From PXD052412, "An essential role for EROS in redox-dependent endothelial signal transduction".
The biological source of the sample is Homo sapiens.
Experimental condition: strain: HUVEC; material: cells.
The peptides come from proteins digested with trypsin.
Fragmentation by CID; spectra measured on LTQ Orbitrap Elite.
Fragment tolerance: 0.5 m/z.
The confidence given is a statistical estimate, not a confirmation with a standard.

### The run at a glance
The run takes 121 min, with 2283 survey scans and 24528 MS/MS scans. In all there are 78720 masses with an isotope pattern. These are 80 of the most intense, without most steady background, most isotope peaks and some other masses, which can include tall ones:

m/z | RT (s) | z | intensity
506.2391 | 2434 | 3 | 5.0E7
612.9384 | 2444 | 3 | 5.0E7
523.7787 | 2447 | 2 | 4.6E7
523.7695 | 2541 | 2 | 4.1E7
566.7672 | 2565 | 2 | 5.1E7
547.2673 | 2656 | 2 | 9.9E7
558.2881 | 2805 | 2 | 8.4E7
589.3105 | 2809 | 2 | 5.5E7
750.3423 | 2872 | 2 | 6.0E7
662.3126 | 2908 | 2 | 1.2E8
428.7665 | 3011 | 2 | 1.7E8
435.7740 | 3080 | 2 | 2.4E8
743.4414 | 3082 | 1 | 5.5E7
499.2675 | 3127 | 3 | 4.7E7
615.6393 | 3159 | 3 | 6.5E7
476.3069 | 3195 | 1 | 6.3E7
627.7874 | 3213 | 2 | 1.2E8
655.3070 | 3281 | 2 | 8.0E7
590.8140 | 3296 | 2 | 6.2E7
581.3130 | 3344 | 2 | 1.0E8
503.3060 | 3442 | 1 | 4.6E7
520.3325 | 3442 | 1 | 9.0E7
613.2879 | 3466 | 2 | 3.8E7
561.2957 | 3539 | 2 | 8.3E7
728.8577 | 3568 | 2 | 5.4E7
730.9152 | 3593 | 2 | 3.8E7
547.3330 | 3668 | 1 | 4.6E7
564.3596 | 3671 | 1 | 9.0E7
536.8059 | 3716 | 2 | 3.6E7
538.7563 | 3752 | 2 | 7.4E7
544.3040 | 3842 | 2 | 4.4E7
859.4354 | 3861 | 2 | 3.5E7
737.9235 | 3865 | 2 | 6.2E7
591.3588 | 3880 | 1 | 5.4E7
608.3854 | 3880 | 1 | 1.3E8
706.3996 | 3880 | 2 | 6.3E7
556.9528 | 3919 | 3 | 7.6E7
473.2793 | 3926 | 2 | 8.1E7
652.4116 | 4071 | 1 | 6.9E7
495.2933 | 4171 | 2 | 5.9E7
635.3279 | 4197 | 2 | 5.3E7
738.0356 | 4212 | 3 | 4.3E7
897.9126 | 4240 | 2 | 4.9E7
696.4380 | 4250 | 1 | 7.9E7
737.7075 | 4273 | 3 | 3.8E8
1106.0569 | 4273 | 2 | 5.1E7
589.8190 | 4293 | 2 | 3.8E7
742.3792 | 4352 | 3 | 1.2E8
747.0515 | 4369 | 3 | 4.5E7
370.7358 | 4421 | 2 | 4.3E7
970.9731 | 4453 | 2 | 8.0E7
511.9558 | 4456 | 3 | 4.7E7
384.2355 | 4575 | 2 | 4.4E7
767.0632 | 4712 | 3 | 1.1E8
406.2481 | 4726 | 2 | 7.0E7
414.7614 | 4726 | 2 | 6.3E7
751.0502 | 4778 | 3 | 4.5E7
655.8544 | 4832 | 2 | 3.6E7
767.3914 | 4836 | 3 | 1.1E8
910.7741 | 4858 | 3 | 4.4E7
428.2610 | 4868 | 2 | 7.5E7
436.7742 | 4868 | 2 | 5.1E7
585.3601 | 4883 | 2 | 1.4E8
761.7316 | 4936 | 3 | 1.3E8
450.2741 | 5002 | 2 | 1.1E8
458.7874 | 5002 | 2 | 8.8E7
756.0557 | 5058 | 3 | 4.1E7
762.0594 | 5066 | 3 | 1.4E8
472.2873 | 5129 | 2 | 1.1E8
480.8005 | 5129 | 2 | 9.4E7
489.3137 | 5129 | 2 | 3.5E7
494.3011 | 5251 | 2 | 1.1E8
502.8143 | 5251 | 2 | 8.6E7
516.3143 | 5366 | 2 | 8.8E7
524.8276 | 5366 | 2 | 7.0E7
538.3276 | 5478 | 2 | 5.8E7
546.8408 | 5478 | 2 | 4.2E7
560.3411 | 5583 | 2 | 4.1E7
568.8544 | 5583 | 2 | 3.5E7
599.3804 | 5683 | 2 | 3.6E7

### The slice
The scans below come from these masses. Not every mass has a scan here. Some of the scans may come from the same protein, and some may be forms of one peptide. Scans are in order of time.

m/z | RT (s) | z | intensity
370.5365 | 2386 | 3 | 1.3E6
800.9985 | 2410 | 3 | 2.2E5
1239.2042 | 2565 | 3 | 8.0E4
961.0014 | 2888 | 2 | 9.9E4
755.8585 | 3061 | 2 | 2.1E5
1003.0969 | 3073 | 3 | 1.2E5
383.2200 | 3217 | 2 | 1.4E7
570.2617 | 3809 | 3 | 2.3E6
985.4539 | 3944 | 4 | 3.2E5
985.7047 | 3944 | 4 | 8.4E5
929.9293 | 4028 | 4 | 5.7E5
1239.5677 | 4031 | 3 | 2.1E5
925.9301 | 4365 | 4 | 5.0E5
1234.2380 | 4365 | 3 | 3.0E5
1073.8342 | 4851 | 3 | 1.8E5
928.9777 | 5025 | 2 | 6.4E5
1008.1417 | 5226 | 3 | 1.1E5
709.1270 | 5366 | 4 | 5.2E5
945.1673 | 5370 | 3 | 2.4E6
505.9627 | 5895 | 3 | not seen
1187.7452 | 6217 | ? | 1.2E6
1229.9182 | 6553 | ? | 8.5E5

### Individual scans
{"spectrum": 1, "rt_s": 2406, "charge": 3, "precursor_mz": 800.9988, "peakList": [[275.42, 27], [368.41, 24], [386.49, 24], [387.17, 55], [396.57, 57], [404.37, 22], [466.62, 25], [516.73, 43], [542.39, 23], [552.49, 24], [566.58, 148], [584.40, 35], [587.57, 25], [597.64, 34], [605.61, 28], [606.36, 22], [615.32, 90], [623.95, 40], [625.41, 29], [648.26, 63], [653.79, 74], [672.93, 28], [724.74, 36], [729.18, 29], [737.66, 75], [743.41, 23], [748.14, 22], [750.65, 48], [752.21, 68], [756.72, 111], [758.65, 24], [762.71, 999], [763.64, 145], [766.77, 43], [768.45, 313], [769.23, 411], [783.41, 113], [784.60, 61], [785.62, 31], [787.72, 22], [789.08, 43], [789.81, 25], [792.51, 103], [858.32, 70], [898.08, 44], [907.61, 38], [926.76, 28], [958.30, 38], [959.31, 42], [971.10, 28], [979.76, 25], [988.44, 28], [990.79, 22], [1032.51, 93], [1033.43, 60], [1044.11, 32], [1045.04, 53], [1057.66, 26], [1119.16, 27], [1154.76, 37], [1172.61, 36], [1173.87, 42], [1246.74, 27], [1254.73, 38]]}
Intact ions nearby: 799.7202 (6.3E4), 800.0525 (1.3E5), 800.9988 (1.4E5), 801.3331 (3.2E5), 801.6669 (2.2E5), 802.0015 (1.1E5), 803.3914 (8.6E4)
First choice: ACEMNGEECAEDLRMLDASGEK [low]
From: DNA-binding protein Ikaros (IKZF1, Q13422), if the peptide is right
Peak identities: {"y14++": 769.23}

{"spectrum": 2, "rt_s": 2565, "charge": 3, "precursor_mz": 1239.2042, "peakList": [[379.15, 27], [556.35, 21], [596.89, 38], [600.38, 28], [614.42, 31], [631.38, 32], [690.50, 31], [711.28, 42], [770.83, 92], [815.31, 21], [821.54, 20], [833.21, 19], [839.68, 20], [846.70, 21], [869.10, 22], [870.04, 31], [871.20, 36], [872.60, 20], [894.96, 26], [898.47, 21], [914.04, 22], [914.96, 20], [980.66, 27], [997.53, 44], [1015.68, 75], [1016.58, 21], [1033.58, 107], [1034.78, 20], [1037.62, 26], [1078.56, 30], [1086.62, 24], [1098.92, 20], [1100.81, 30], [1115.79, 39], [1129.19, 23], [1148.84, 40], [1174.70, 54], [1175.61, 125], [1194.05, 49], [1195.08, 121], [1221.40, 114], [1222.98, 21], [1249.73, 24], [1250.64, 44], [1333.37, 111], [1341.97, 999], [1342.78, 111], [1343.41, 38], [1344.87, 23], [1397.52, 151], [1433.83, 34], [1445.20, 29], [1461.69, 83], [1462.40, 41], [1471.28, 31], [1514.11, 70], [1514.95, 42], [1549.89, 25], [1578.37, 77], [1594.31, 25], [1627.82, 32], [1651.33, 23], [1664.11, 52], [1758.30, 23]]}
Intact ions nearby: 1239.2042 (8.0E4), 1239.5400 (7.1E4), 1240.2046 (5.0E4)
First choice: EASDGTGASQEPPTTDSQ[Deamidated]EAQSPGHSSAGQEGEDTLR [low]; else EASDGTGASQEPPTTDSQEAQ[Deamidated]SPGHSSAGQEGEDTLR [very low]; else EASDGTGASQEPPTTDSQEAQSPGHSSAGQEGEDTLR with an M+1 precursor [very low]
From: Torsin-1A-interacting protein 2 (TOR1AIP2, Q8NFQ8), if the peptide is right
Peak identities for the first candidate: {"y26++": 1341.97, "y27-H2O++": 1397.52, "y26-H2O++": 1333.37, "b11 or y30+++": 1033.58, "y15++": 770.83, "y28-H2O++": 1461.69, "y31++": 1578.37, "b34++": 1664.11, "y16": 1627.82, "y6": 690.50, "y30++": 1549.89, "y21++": 1086.62, "y12": 1249.73, "y35++": 1758.30, "y18++": 914.04}

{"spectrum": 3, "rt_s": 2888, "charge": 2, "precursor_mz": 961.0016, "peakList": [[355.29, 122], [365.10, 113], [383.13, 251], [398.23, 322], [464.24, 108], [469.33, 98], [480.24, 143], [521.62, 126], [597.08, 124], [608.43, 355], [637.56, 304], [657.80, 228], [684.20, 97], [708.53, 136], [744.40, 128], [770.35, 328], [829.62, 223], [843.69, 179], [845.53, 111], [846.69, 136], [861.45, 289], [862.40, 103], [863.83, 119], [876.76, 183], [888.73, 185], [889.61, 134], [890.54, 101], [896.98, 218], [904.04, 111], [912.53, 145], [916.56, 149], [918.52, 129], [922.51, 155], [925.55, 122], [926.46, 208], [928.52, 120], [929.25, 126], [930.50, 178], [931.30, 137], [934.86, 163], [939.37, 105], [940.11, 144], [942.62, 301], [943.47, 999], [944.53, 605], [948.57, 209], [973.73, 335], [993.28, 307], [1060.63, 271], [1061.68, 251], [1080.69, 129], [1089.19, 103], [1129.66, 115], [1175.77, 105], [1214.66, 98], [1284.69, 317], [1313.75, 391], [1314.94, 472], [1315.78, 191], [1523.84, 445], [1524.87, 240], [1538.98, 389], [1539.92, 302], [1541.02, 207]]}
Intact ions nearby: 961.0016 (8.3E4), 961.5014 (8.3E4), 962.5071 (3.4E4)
First choice: GSTHPQPGVSPPAAPAAPGPK [high]
From: Glutaminase kidney isoform, mitochondrial (GLS, O94925)
Peak identities: {"b17": 1523.84, "y15": 1313.75, "y17": 1538.98, "b6": 608.43, "y11": 973.73, "y17++": 770.35, "y4": 398.23, "b14": 1284.69, "y7": 637.56, "y17 13C": 1539.92, "b9": 861.45, "y12": 1060.63, "b4": 383.13, "b17 13C": 1524.87, "b10": 948.57, "y10": 876.76, "b10-H2O": 930.50, "b5": 480.24, "y8": 708.53, "b8-H2O": 744.40, "a4": 355.29, "b4-H2O": 365.10, "b9 13C": 862.40, "y5": 469.33}

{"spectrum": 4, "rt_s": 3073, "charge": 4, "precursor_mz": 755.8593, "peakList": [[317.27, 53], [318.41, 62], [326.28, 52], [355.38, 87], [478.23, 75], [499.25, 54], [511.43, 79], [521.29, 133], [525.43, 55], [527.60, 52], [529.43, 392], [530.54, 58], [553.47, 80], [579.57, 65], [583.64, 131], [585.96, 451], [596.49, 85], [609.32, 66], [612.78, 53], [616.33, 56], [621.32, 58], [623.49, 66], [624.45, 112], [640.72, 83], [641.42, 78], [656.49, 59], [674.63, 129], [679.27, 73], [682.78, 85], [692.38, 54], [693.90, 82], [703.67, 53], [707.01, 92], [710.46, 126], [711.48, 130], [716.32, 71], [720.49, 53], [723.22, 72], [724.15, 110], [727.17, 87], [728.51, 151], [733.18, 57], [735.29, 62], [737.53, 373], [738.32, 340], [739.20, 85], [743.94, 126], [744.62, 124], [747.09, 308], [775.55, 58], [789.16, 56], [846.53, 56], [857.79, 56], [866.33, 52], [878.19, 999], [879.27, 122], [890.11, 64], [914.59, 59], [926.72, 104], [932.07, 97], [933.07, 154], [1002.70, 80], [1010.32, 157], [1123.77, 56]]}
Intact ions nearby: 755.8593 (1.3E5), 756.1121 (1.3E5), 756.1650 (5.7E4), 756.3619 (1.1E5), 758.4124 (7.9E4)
First choice: ILQEYQVQYTPQGDSDNGKEN[Deamidated]QTVHK [low]; else ILQEYQVQYTPQGDSDNGKENQ[Deamidated]TVHK [very low]; else ILQEYQVQYTPQGDSDN[Deamidated]GKENQTVHK [very low]
These differ only in where the modification sits.
From: Glutaminase kidney isoform, mitochondrial (GLS, O94925), if the peptide is right
Peak identities for the first candidate: {"y16++": 878.19, "y16+++": 585.96, "y18++ or b18-H2O++": 1010.32, "y9++": 521.29, "y6-NH3 or y19-H2O+++": 710.46, "b3": 355.38, "y6": 727.17, "y15+++": 553.47, "b8": 1002.70, "y20++": 1123.77}

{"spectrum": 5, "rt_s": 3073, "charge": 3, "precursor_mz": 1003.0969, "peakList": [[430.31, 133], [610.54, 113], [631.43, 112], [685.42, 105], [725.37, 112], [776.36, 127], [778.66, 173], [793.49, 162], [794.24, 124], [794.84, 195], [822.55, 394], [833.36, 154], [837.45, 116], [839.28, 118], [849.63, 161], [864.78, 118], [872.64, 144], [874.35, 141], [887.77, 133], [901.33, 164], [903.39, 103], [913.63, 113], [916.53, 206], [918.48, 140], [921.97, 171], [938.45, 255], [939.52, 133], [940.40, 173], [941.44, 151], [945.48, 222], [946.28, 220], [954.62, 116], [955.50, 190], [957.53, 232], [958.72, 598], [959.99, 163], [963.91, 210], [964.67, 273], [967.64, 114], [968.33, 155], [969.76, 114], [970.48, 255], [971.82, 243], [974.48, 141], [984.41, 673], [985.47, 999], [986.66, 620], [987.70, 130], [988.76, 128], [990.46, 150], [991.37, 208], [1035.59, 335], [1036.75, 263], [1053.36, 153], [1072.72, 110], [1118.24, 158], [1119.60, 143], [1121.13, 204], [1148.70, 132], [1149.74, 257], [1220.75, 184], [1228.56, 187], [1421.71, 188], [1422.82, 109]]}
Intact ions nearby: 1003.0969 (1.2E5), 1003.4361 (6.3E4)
First choice: EDEKGDDVDDPENQN[Deamidated]SALADTDASGGLTK [low]; else EDEKGDDVDDPEN[Deamidated]QNSALADTDASGGLTK [very low]; else EDEKGDDVDDPENQ[Deamidated]NSALADTDASGGLTK [very low]
These differ only in where the modification sits.
From: A-kinase anchor protein 12 (AKAP12, Q02952)
Peak identities for the first candidate: {"b9-H2O": 985.47, "b9-H2O 13C": 986.66, "y11": 1035.59, "y10": 964.67, "y11 13C": 1036.75, "y19++": 945.48, "y15": 1421.71, "y9": 849.63, "y12": 1148.70, "y13++": 610.54, "y15 13C": 1422.82}

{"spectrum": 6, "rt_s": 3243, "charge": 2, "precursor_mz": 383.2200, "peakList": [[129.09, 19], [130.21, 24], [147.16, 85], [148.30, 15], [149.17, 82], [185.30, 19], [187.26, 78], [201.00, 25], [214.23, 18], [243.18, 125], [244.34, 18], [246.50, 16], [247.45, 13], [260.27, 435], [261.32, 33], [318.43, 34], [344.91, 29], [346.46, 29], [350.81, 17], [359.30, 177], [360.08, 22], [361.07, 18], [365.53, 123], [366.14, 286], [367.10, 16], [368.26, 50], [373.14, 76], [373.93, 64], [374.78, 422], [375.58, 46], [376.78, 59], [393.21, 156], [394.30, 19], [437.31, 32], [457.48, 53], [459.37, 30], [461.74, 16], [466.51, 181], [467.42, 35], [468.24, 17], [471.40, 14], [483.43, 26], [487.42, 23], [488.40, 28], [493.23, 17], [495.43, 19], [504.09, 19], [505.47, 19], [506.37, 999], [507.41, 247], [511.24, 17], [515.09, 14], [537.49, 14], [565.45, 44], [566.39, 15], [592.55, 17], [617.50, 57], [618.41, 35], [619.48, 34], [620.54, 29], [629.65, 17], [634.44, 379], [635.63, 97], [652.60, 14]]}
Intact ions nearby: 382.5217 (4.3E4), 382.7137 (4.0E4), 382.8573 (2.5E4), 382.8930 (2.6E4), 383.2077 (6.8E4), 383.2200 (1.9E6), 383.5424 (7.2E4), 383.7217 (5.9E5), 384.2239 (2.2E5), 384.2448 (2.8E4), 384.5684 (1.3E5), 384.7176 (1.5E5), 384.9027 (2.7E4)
First choice: FCAALLK [very low]
From: Cytoskeleton-associated protein 5 (CKAP5, Q14008), if the peptide is right
Peak identities: {"b5": 506.37, "y2": 260.27, "b5 13C": 507.41, "b4": 393.21, "y2-NH3": 243.18, "y1": 147.16, "y1-NH3": 130.21, "b4 13C": 394.30}

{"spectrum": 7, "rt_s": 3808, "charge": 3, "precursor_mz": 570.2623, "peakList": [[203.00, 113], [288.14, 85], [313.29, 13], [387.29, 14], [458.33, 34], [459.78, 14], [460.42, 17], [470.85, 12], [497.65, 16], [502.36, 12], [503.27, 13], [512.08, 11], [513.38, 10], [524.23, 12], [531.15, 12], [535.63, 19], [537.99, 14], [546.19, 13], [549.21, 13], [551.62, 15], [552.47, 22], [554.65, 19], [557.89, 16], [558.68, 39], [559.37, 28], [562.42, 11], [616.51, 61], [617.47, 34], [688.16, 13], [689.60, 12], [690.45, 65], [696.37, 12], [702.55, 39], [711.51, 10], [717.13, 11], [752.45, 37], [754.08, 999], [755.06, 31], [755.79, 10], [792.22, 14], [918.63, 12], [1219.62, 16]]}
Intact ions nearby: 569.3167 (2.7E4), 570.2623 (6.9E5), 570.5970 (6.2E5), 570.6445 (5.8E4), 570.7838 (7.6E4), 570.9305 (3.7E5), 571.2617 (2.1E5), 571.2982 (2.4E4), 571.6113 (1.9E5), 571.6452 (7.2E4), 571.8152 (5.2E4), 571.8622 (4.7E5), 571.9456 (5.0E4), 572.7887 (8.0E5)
First choice: MAQEVDTAQGAEM[Oxidation]RR [low]; else M[Oxidation]AQEVDTAQGAEMRR [very low]
These differ only in where the modification sits.
From: Bis(monoacylglycero)phosphate synthase CLN5 (CLN5, O75503)
Peak identities for the first candidate: {"y13++": 754.08, "b2": 203.00, "b5": 559.37}

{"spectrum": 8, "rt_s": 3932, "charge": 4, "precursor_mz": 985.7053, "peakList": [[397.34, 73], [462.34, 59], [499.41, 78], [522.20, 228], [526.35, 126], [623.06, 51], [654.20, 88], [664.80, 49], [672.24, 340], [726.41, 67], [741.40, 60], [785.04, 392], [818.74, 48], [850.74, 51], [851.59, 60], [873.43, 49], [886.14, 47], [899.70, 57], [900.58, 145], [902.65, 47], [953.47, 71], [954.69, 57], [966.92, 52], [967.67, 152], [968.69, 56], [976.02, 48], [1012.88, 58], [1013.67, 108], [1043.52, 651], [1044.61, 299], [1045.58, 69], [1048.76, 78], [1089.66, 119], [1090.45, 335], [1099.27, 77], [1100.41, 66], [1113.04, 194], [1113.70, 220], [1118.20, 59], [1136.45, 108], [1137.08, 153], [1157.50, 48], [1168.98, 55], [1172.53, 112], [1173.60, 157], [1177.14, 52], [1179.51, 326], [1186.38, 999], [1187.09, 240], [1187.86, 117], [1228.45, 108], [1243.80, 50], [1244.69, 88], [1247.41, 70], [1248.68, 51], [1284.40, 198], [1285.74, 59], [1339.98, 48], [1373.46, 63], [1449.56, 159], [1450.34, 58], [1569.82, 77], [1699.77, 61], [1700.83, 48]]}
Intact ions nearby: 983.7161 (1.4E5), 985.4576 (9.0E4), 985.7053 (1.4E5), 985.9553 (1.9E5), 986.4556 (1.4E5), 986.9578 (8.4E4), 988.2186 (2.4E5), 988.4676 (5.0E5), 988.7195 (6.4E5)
First choice: STSEPAVPPEEAEPHTEPEEQVPVEAEPQNIEDEAK with an M+1 precursor [medium]; else STSEPAVPPEEAEPHTEPEEQ[Deamidated]VPVEAEPQNIEDEAK [very low]
From: Aspartyl/asparaginyl beta-hydroxylase (ASPH, Q12797)
Peak identities for the first candidate: {"b22++": 1186.38, "y9": 1043.52, "y14++": 785.04, "b7": 672.24, "y9 13C": 1044.61, "y9++": 522.20, "b24++": 1284.40, "y10": 1172.53, "b21++": 1136.45, "b7-H2O": 654.20, "a8": 741.40, "y4": 462.34, "b22-H2O++": 1177.14}

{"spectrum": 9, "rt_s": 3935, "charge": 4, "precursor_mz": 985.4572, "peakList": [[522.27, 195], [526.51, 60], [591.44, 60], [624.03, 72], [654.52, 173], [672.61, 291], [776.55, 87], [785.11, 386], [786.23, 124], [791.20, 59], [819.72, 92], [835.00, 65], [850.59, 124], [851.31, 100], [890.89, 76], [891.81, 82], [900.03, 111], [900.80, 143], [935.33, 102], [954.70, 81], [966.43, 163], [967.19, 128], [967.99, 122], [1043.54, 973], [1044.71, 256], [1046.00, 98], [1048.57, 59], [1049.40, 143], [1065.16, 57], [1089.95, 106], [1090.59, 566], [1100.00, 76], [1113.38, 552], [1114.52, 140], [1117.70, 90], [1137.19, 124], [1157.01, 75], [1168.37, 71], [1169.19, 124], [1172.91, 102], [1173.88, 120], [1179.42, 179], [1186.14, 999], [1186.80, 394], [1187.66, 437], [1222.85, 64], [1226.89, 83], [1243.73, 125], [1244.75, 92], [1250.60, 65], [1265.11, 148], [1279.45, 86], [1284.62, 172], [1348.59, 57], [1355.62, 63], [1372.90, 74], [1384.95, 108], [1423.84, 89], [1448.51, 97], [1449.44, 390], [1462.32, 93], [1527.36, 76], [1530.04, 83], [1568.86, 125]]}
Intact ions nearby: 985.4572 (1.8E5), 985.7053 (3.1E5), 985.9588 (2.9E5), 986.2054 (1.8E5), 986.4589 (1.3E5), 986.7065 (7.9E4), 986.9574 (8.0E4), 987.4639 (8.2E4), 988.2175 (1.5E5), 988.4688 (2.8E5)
First choice: STSEPAVPPEEAEPHTEPEEQVPVEAEPQNIEDEAK [fairly high]
From: Aspartyl/asparaginyl beta-hydroxylase (ASPH, Q12797)
Peak identities: {"b22++": 1186.14, "y9": 1043.54, "y14++": 785.11, "b7": 672.61, "y9 13C": 1044.71, "y9++": 522.27, "y11": 1243.73, "y14": 1568.86, "y11 13C": 1244.75, "y22-H2O++": 1250.60, "y12-NH3": 1355.62, "y5": 591.44, "b25++": 1348.59}

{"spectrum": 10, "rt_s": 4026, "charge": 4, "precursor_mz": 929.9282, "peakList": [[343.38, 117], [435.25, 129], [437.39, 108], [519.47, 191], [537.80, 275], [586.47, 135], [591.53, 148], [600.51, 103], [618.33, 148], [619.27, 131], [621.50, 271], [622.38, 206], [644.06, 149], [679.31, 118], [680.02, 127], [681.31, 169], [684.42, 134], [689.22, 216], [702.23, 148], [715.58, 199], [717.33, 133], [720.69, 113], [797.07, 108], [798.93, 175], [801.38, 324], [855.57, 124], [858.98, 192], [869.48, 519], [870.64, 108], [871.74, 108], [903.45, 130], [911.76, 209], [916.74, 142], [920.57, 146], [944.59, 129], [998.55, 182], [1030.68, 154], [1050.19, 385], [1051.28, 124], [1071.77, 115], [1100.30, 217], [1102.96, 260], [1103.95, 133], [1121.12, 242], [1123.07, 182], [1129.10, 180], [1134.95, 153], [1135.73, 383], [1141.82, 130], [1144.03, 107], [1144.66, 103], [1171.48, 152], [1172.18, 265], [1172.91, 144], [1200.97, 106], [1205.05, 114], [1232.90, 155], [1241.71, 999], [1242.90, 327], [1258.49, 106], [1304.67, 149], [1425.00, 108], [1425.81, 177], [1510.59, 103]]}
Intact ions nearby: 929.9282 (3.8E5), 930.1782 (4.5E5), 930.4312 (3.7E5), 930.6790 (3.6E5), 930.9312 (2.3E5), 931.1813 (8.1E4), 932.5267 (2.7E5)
First choice: TEEQKTEVEETAGSVPAEELVEM[Oxidation]DAEPQEAEPAK [fairly high]
From: A-kinase anchor protein 12 (AKAP12, Q02952)
Peak identities: {"y8": 869.48, "y19++": 1050.19, "b9++": 537.80, "y9": 998.55, "b21++": 1129.10, "y22++": 1171.48, "b11": 1304.67, "b6": 717.33, "y8++": 435.25, "y8 13C": 870.64, "b26++": 1425.00}

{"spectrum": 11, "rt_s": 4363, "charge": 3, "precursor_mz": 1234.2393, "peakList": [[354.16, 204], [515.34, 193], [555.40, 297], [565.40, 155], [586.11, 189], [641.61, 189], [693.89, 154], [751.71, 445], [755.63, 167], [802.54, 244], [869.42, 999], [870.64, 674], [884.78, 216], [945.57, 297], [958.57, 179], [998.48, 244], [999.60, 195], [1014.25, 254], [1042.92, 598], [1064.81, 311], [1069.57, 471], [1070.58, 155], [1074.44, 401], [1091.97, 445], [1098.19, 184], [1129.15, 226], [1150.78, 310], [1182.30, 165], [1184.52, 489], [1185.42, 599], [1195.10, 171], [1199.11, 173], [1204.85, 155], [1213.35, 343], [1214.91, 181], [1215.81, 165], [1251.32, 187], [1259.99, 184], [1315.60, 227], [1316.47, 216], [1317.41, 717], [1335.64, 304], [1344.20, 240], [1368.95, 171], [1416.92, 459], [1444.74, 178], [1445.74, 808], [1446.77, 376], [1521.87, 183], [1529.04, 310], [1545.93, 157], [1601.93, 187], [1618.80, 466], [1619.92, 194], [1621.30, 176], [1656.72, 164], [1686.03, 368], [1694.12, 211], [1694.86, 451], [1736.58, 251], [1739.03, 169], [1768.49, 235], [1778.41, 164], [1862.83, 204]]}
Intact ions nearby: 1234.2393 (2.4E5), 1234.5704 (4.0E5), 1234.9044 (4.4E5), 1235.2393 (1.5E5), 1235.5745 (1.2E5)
Relative to scan 10, the neutral mass is about 15.99 Da lighter. Recurring here: that scan's b21++, y8 and y9. Shifted by that mass, divided by the ion's charge: scan 10's b26++ to 1416.92.
First choice: TEEQKTEVEETAGSVPAEELVEMDAEPQEAEPAK [fairly high]
From: A-kinase anchor protein 12 (AKAP12, Q02952)
Peak identities: {"y8": 869.42, "y11": 1184.52, "y10": 1069.57, "b15": 1618.80, "b26++": 1416.92, "y20++": 1091.97, "b9": 1074.44, "b28++": 1529.04, "b8": 945.57, "y9": 998.48, "y12": 1315.60, "b21++": 1129.15, "y12 13C": 1316.47, "b31++": 1694.12, "y9 13C": 999.60, "b15 13C": 1619.92, "y5": 515.34, "b18++": 958.57, "y13": 1444.74, "y23++": 1199.11, "y15": 1656.72, "y10 13C": 1070.58}

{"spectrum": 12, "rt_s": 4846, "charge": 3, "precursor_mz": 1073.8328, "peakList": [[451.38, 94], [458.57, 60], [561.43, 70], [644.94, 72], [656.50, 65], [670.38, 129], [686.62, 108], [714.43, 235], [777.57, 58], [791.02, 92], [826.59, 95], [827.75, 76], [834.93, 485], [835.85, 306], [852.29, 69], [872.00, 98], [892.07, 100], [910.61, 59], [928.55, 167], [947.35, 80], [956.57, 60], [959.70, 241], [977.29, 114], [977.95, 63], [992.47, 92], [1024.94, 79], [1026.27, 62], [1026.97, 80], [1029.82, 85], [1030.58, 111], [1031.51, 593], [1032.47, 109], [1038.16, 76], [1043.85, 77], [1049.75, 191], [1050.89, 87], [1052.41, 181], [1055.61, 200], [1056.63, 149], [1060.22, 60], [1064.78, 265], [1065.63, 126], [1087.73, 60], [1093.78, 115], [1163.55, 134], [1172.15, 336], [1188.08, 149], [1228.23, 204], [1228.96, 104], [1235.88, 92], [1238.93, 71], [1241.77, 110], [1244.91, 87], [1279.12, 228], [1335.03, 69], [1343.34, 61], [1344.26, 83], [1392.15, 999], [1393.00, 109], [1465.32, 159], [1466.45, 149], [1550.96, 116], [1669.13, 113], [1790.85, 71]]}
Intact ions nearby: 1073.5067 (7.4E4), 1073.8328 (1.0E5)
First choice: AAM[Oxidation]FPETLDEGMQ[Deamidated]IPSTQFDAAHPTNVQR [very low]; else AAM[Oxidation]FPETLDEGMQIPSTQFDAAHPTN[Deamidated]VQR [very low]; else AAM[Oxidation]FPETLDEGMQIPSTQ[Deamidated]FDAAHPTNVQR [very low]
These differ only in where the modification sits.
From: Catenin beta-1 (CTNNB1, P35222), if the peptide is right
Peak identities for the first candidate: {"y25++": 1392.15, "y15++": 834.93, "y21++": 1172.15, "y6": 714.43, "y23++": 1279.12, "y25+++": 928.55, "y22++": 1228.96, "b9": 992.47, "b10++": 561.43, "y14-H2O++": 777.57}

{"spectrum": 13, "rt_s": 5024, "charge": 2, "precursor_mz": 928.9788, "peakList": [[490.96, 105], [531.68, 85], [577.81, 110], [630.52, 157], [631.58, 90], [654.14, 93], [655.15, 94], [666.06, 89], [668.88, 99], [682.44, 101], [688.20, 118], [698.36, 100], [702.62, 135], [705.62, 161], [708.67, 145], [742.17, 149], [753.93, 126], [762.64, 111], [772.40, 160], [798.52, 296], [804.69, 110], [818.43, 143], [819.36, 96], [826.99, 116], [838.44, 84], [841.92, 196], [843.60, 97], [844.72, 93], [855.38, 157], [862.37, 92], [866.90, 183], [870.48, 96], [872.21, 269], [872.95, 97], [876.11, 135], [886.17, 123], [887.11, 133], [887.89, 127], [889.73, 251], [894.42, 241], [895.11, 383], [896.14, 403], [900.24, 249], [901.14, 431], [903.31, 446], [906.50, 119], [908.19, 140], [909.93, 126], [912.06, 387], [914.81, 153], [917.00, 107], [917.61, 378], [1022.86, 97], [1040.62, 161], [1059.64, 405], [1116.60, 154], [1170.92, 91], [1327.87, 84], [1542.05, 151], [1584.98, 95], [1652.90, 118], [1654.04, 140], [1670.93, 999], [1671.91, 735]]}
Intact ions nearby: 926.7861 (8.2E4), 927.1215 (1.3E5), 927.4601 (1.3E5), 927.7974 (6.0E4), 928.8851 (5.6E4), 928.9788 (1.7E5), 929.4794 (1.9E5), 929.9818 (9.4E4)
First choice: VLGETANILETGETLEPA [low]
From: A-kinase anchor protein 12 (AKAP12, Q02952), if the peptide is right
Peak identities: {"b16": 1670.93, "b16 13C": 1671.91, "y10": 1059.64, "b8": 798.52, "b10": 1040.62, "b16-H2O": 1652.90, "y7-H2O": 698.36, "b13": 1327.87}

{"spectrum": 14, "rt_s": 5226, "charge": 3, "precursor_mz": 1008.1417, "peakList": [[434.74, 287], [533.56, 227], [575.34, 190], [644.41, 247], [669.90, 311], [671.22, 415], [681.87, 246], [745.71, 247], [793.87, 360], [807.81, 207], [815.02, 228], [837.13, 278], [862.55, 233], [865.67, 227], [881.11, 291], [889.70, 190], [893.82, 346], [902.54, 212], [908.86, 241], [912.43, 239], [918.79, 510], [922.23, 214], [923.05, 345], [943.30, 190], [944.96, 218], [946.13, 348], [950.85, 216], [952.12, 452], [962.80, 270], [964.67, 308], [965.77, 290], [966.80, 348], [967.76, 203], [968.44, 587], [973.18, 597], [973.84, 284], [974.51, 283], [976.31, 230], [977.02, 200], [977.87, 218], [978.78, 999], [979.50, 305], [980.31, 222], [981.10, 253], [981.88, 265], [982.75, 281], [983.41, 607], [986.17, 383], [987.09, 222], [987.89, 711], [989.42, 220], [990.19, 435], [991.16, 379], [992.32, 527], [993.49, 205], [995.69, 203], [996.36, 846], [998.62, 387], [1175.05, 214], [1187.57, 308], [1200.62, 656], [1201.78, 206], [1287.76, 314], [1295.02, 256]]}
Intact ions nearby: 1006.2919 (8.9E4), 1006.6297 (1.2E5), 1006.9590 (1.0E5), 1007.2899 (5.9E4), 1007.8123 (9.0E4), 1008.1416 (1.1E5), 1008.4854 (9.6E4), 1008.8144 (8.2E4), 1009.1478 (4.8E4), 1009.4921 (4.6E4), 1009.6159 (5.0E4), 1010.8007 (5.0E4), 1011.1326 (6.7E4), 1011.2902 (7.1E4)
First choice: SLEQEDQEDITAFDLSPDNEVLVTASR with an M+1 precursor [very low]; else SLEQ[Deamidated]EDQEDITAFDLSPDNEVLVTASR [very low]; else SLEQEDQ[Deamidated]EDITAFDLSPDNEVLVTASR [very low]
From: Transducin beta-like protein 3 (TBL3, Q12788), if the peptide is right
Peak identities for the first candidate: {"y11": 1200.62, "y12": 1287.76, "b10": 1187.57, "y18++": 974.51, "b23++": 1295.02, "y12++": 644.41, "y5": 533.56, "b16-H2O++": 902.54, "y11 13C": 1201.78}

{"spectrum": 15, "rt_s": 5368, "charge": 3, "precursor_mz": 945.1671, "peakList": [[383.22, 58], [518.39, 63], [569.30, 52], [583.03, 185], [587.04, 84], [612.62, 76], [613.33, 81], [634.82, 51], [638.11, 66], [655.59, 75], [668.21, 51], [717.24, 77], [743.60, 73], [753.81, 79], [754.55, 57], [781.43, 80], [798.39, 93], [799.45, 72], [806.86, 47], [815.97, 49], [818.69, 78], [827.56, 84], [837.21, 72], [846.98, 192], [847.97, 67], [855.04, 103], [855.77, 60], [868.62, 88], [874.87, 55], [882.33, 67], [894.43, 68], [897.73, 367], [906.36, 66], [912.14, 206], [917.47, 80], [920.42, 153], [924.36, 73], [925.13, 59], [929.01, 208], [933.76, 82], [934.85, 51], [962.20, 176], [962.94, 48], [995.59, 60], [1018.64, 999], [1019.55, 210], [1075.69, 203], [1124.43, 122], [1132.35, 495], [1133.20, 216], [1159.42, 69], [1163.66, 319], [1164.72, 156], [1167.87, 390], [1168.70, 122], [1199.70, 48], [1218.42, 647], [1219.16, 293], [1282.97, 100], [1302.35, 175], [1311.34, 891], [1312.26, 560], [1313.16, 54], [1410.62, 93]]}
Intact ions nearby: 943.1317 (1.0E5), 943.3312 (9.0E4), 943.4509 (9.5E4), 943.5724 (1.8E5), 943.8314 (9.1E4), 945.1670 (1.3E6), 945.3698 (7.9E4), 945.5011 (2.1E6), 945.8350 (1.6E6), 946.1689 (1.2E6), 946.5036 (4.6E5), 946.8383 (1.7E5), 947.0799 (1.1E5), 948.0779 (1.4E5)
First choice: VLGETANILETGETLEPAGAHLVLEEK [high]
From: A-kinase anchor protein 12 (AKAP12, Q02952)
Peak identities: {"y19++": 1018.64, "y25++": 1311.34, "y23++": 1218.42, "y21++": 1132.35, "y22++": 1167.87, "y17++": 897.73, "y11": 1163.66, "y16++": 846.98, "y18++": 962.20, "y25-H2O++": 1302.35, "y11 13C": 1164.72, "b18++ or y8-H2O": 920.42, "b11-NH3": 1124.43, "y24++": 1282.97, "b8": 798.39, "b14-H2O": 1410.62, "b8-NH3": 781.43, "y15++": 818.69, "y20+++": 717.24, "b9-NH3": 894.43, "y4": 518.39, "y9": 995.59}

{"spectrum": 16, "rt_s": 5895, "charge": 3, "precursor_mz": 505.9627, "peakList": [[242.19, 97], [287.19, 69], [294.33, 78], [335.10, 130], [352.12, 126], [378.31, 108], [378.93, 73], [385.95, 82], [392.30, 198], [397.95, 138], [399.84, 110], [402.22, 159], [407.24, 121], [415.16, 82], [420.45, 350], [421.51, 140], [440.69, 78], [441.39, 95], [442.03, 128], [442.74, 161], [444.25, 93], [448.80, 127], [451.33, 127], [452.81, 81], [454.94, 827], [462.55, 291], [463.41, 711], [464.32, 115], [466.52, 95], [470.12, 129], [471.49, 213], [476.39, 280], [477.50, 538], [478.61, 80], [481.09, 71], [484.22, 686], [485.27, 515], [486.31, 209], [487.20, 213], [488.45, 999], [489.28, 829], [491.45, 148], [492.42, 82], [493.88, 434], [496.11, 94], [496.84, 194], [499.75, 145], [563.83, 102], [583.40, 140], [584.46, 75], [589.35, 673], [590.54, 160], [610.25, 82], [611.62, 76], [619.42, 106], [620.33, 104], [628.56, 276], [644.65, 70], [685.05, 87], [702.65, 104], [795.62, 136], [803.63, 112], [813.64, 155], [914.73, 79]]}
First choice: LQEVIETLLSLEK with an M+1 precursor [fairly high]; else LKEIAFPKAEELK [very low]
The fragments do not clearly separate these candidates.
From: 26S proteasome non-ATPase regulatory subunit 12 (PSMD12, O00232)
Peak identities for the first candidate: {"b8-H2O++": 454.94, "y5": 589.35, "y4": 476.39, "y5 13C": 590.54, "b7": 813.64, "prec-H2O+++": 499.75, "b5": 583.40, "y6++": 352.12, "b7++": 407.24, "y7": 803.63, "y6": 702.65, "b10++ or y10-H2O++": 563.83, "b2": 242.19, "b12++": 685.05, "y8-H2O": 914.73, "b11-H2O++": 611.62}

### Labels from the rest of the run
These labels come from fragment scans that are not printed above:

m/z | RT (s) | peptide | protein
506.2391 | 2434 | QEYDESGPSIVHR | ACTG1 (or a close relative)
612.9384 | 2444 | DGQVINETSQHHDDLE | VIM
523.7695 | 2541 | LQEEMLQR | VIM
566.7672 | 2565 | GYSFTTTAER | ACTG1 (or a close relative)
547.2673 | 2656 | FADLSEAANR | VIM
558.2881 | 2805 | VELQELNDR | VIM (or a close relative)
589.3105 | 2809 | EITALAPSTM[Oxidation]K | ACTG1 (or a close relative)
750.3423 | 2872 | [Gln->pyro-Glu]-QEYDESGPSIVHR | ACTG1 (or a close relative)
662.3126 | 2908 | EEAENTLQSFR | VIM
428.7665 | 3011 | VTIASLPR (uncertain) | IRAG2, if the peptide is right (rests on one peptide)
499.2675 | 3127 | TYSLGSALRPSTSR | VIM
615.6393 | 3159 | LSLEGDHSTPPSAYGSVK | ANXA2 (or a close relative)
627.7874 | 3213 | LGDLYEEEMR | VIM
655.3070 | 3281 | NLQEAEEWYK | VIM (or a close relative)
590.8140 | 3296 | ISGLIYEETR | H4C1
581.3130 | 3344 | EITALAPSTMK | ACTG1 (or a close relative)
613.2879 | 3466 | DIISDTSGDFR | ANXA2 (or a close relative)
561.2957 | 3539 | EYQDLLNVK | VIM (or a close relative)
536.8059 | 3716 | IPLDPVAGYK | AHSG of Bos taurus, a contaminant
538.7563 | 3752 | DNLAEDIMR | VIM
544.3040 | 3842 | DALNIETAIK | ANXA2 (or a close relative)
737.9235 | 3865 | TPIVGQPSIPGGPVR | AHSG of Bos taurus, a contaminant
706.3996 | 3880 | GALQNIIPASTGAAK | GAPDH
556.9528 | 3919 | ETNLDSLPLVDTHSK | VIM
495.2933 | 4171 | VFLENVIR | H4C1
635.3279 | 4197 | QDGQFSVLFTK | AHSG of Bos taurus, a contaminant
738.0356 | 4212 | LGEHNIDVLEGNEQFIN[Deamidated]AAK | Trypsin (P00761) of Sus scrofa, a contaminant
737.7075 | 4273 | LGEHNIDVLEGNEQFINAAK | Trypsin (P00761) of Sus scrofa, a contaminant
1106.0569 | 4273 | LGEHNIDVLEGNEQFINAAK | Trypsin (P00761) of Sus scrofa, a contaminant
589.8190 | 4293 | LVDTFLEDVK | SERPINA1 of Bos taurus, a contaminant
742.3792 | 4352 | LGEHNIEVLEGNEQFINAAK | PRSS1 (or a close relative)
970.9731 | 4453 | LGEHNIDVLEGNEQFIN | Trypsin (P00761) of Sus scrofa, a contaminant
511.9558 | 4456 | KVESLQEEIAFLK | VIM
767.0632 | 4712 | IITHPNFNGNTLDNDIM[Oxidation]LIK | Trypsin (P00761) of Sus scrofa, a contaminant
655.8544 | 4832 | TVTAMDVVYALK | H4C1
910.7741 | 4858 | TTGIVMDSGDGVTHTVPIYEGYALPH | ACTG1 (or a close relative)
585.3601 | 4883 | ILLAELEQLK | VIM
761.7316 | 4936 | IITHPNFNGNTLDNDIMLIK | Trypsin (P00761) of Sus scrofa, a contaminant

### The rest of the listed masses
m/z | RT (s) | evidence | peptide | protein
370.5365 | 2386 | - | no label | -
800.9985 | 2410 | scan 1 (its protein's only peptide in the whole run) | ACEMNGEECAEDLRMLDASGEK (uncertain) | IKZF1, if the peptide is right (rests on one peptide)
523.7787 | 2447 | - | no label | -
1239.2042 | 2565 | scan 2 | EASDGTGASQEPPTTDSQ[Deamidated]EAQSPGHSSAGQEGEDTLR (only a guess) | TOR1AIP2, if the peptide is right
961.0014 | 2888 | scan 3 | GSTHPQPGVSPPAAPAAPGPK | GLS
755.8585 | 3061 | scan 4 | ILQEYQVQYTPQGDSDNGKEN[Deamidated]QTVHK (only a guess) | GLS, if the peptide is right
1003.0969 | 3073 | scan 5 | EDEKGDDVDDPENQN[Deamidated]SALADTDASGGLTK (site uncertain) | AKAP12
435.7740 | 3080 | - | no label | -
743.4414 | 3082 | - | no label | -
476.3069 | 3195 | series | probably a PEG-type polymer or detergent, in a series with steps of C2H4O | -
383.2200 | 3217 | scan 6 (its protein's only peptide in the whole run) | FCAALLK (only a guess) | CKAP5, if the peptide is right (rests on one peptide)
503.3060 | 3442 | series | probably a PEG-type polymer or detergent, in a series with steps of C2H4O | -
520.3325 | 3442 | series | probably a PEG-type polymer or detergent, in a series with steps of C2H4O | -
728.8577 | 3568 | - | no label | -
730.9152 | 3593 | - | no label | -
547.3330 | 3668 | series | probably a PEG-type polymer or detergent, in a series with steps of C2H4O | -
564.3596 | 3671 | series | probably a PEG-type polymer or detergent, in a series with steps of C2H4O | -
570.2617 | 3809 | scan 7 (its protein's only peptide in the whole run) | MAQEVDTAQGAEM[Oxidation]RR (site uncertain) | CLN5 (rests on one peptide)
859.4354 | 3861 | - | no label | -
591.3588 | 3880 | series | probably a PEG-type polymer or detergent, in a series with steps of C2H4O | -
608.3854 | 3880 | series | probably a PEG-type polymer or detergent, in a series with steps of C2H4O | -
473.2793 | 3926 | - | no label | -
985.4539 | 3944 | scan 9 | STSEPAVPPEEAEPHTEPEEQVPVEAEPQNIEDEAK | ASPH
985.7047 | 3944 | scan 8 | STSEPAVPPEEAEPHTEPEEQVPVEAEPQNIEDEAK with an M+1 precursor (modification uncertain) | ASPH
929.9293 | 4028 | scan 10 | TEEQKTEVEETAGSVPAEELVEM[Oxidation]DAEPQEAEPAK | AKAP12
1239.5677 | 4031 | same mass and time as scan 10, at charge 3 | TEEQKTEVEETAGSVPAEELVEM[Oxidation]DAEPQEAEPAK | AKAP12
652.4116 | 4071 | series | probably a PEG-type polymer or detergent, in a series with steps of C2H4O | -
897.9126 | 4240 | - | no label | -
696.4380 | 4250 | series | probably a PEG-type polymer or detergent, in a series with steps of C2H4O | -
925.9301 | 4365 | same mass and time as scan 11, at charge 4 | TEEQKTEVEETAGSVPAEELVEMDAEPQEAEPAK | AKAP12
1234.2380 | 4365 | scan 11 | TEEQKTEVEETAGSVPAEELVEMDAEPQEAEPAK | AKAP12
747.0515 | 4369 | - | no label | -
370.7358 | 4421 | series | probably a PEG-type polymer or detergent, in a series with steps of C2H4O | -
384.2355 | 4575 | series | probably a PEG-type polymer or detergent, in a series with steps of C2H4O | -
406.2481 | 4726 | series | probably a PEG-type polymer or detergent, in a series with steps of C2H4O | -
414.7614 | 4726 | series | probably a PEG-type polymer or detergent, in a series with steps of C2H4O | -
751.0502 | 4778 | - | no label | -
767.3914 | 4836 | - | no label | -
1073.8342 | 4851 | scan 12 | AAM[Oxidation]FPETLDEGMQ[Deamidated]IPSTQFDAAHPTNVQR (only a guess) | CTNNB1, if the peptide is right
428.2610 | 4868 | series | probably a PEG-type polymer or detergent, in a series with steps of C2H4O | -
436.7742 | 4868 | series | probably a PEG-type polymer or detergent, in a series with steps of C2H4O | -
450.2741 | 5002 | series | probably a PEG-type polymer or detergent, in a series with steps of C2H4O | -
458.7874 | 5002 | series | probably a PEG-type polymer or detergent, in a series with steps of C2H4O | -
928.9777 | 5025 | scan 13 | VLGETANILETGETLEPA (uncertain) | AKAP12, if the peptide is right
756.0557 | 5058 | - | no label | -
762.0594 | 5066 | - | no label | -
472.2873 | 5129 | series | probably a PEG-type polymer or detergent, in a series with steps of C2H4O | -
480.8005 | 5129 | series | probably a PEG-type polymer or detergent, in a series with steps of C2H4O | -
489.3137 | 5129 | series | probably a PEG-type polymer or detergent, in a series with steps of C2H4O | -
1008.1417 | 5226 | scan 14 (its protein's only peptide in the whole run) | SLEQEDQEDITAFDLSPDNEVLVTASR with an M+1 precursor (only a guess) | TBL3, if the peptide is right (rests on one peptide)
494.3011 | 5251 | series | probably a PEG-type polymer or detergent, in a series with steps of C2H4O | -
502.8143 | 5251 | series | probably a PEG-type polymer or detergent, in a series with steps of C2H4O | -
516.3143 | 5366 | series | probably a PEG-type polymer or detergent, in a series with steps of C2H4O | -
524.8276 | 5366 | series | probably a PEG-type polymer or detergent, in a series with steps of C2H4O | -
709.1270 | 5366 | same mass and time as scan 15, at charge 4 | VLGETANILETGETLEPAGAHLVLEEK | AKAP12
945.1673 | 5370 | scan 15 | VLGETANILETGETLEPAGAHLVLEEK | AKAP12
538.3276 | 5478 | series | probably a PEG-type polymer or detergent, in a series with steps of C2H4O | -
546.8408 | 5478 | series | probably a PEG-type polymer or detergent, in a series with steps of C2H4O | -
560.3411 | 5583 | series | probably a PEG-type polymer or detergent, in a series with steps of C2H4O | -
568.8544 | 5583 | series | probably a PEG-type polymer or detergent, in a series with steps of C2H4O | -
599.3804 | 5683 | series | probably a PEG-type polymer or detergent, in a series with steps of C2H4O | -
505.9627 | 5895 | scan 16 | LQEVIETLLSLEK with an M+1 precursor | PSMD12
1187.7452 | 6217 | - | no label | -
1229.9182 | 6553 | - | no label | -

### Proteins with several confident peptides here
- Scans 5, 10, 11 and 15: 3 peptides of A-kinase anchor protein 12 (AKAP12, Q02952). These scans cover residues 428-461, 1430-1456 and 1697-1725 of its 1782 residues. Scan 13 may belong here too.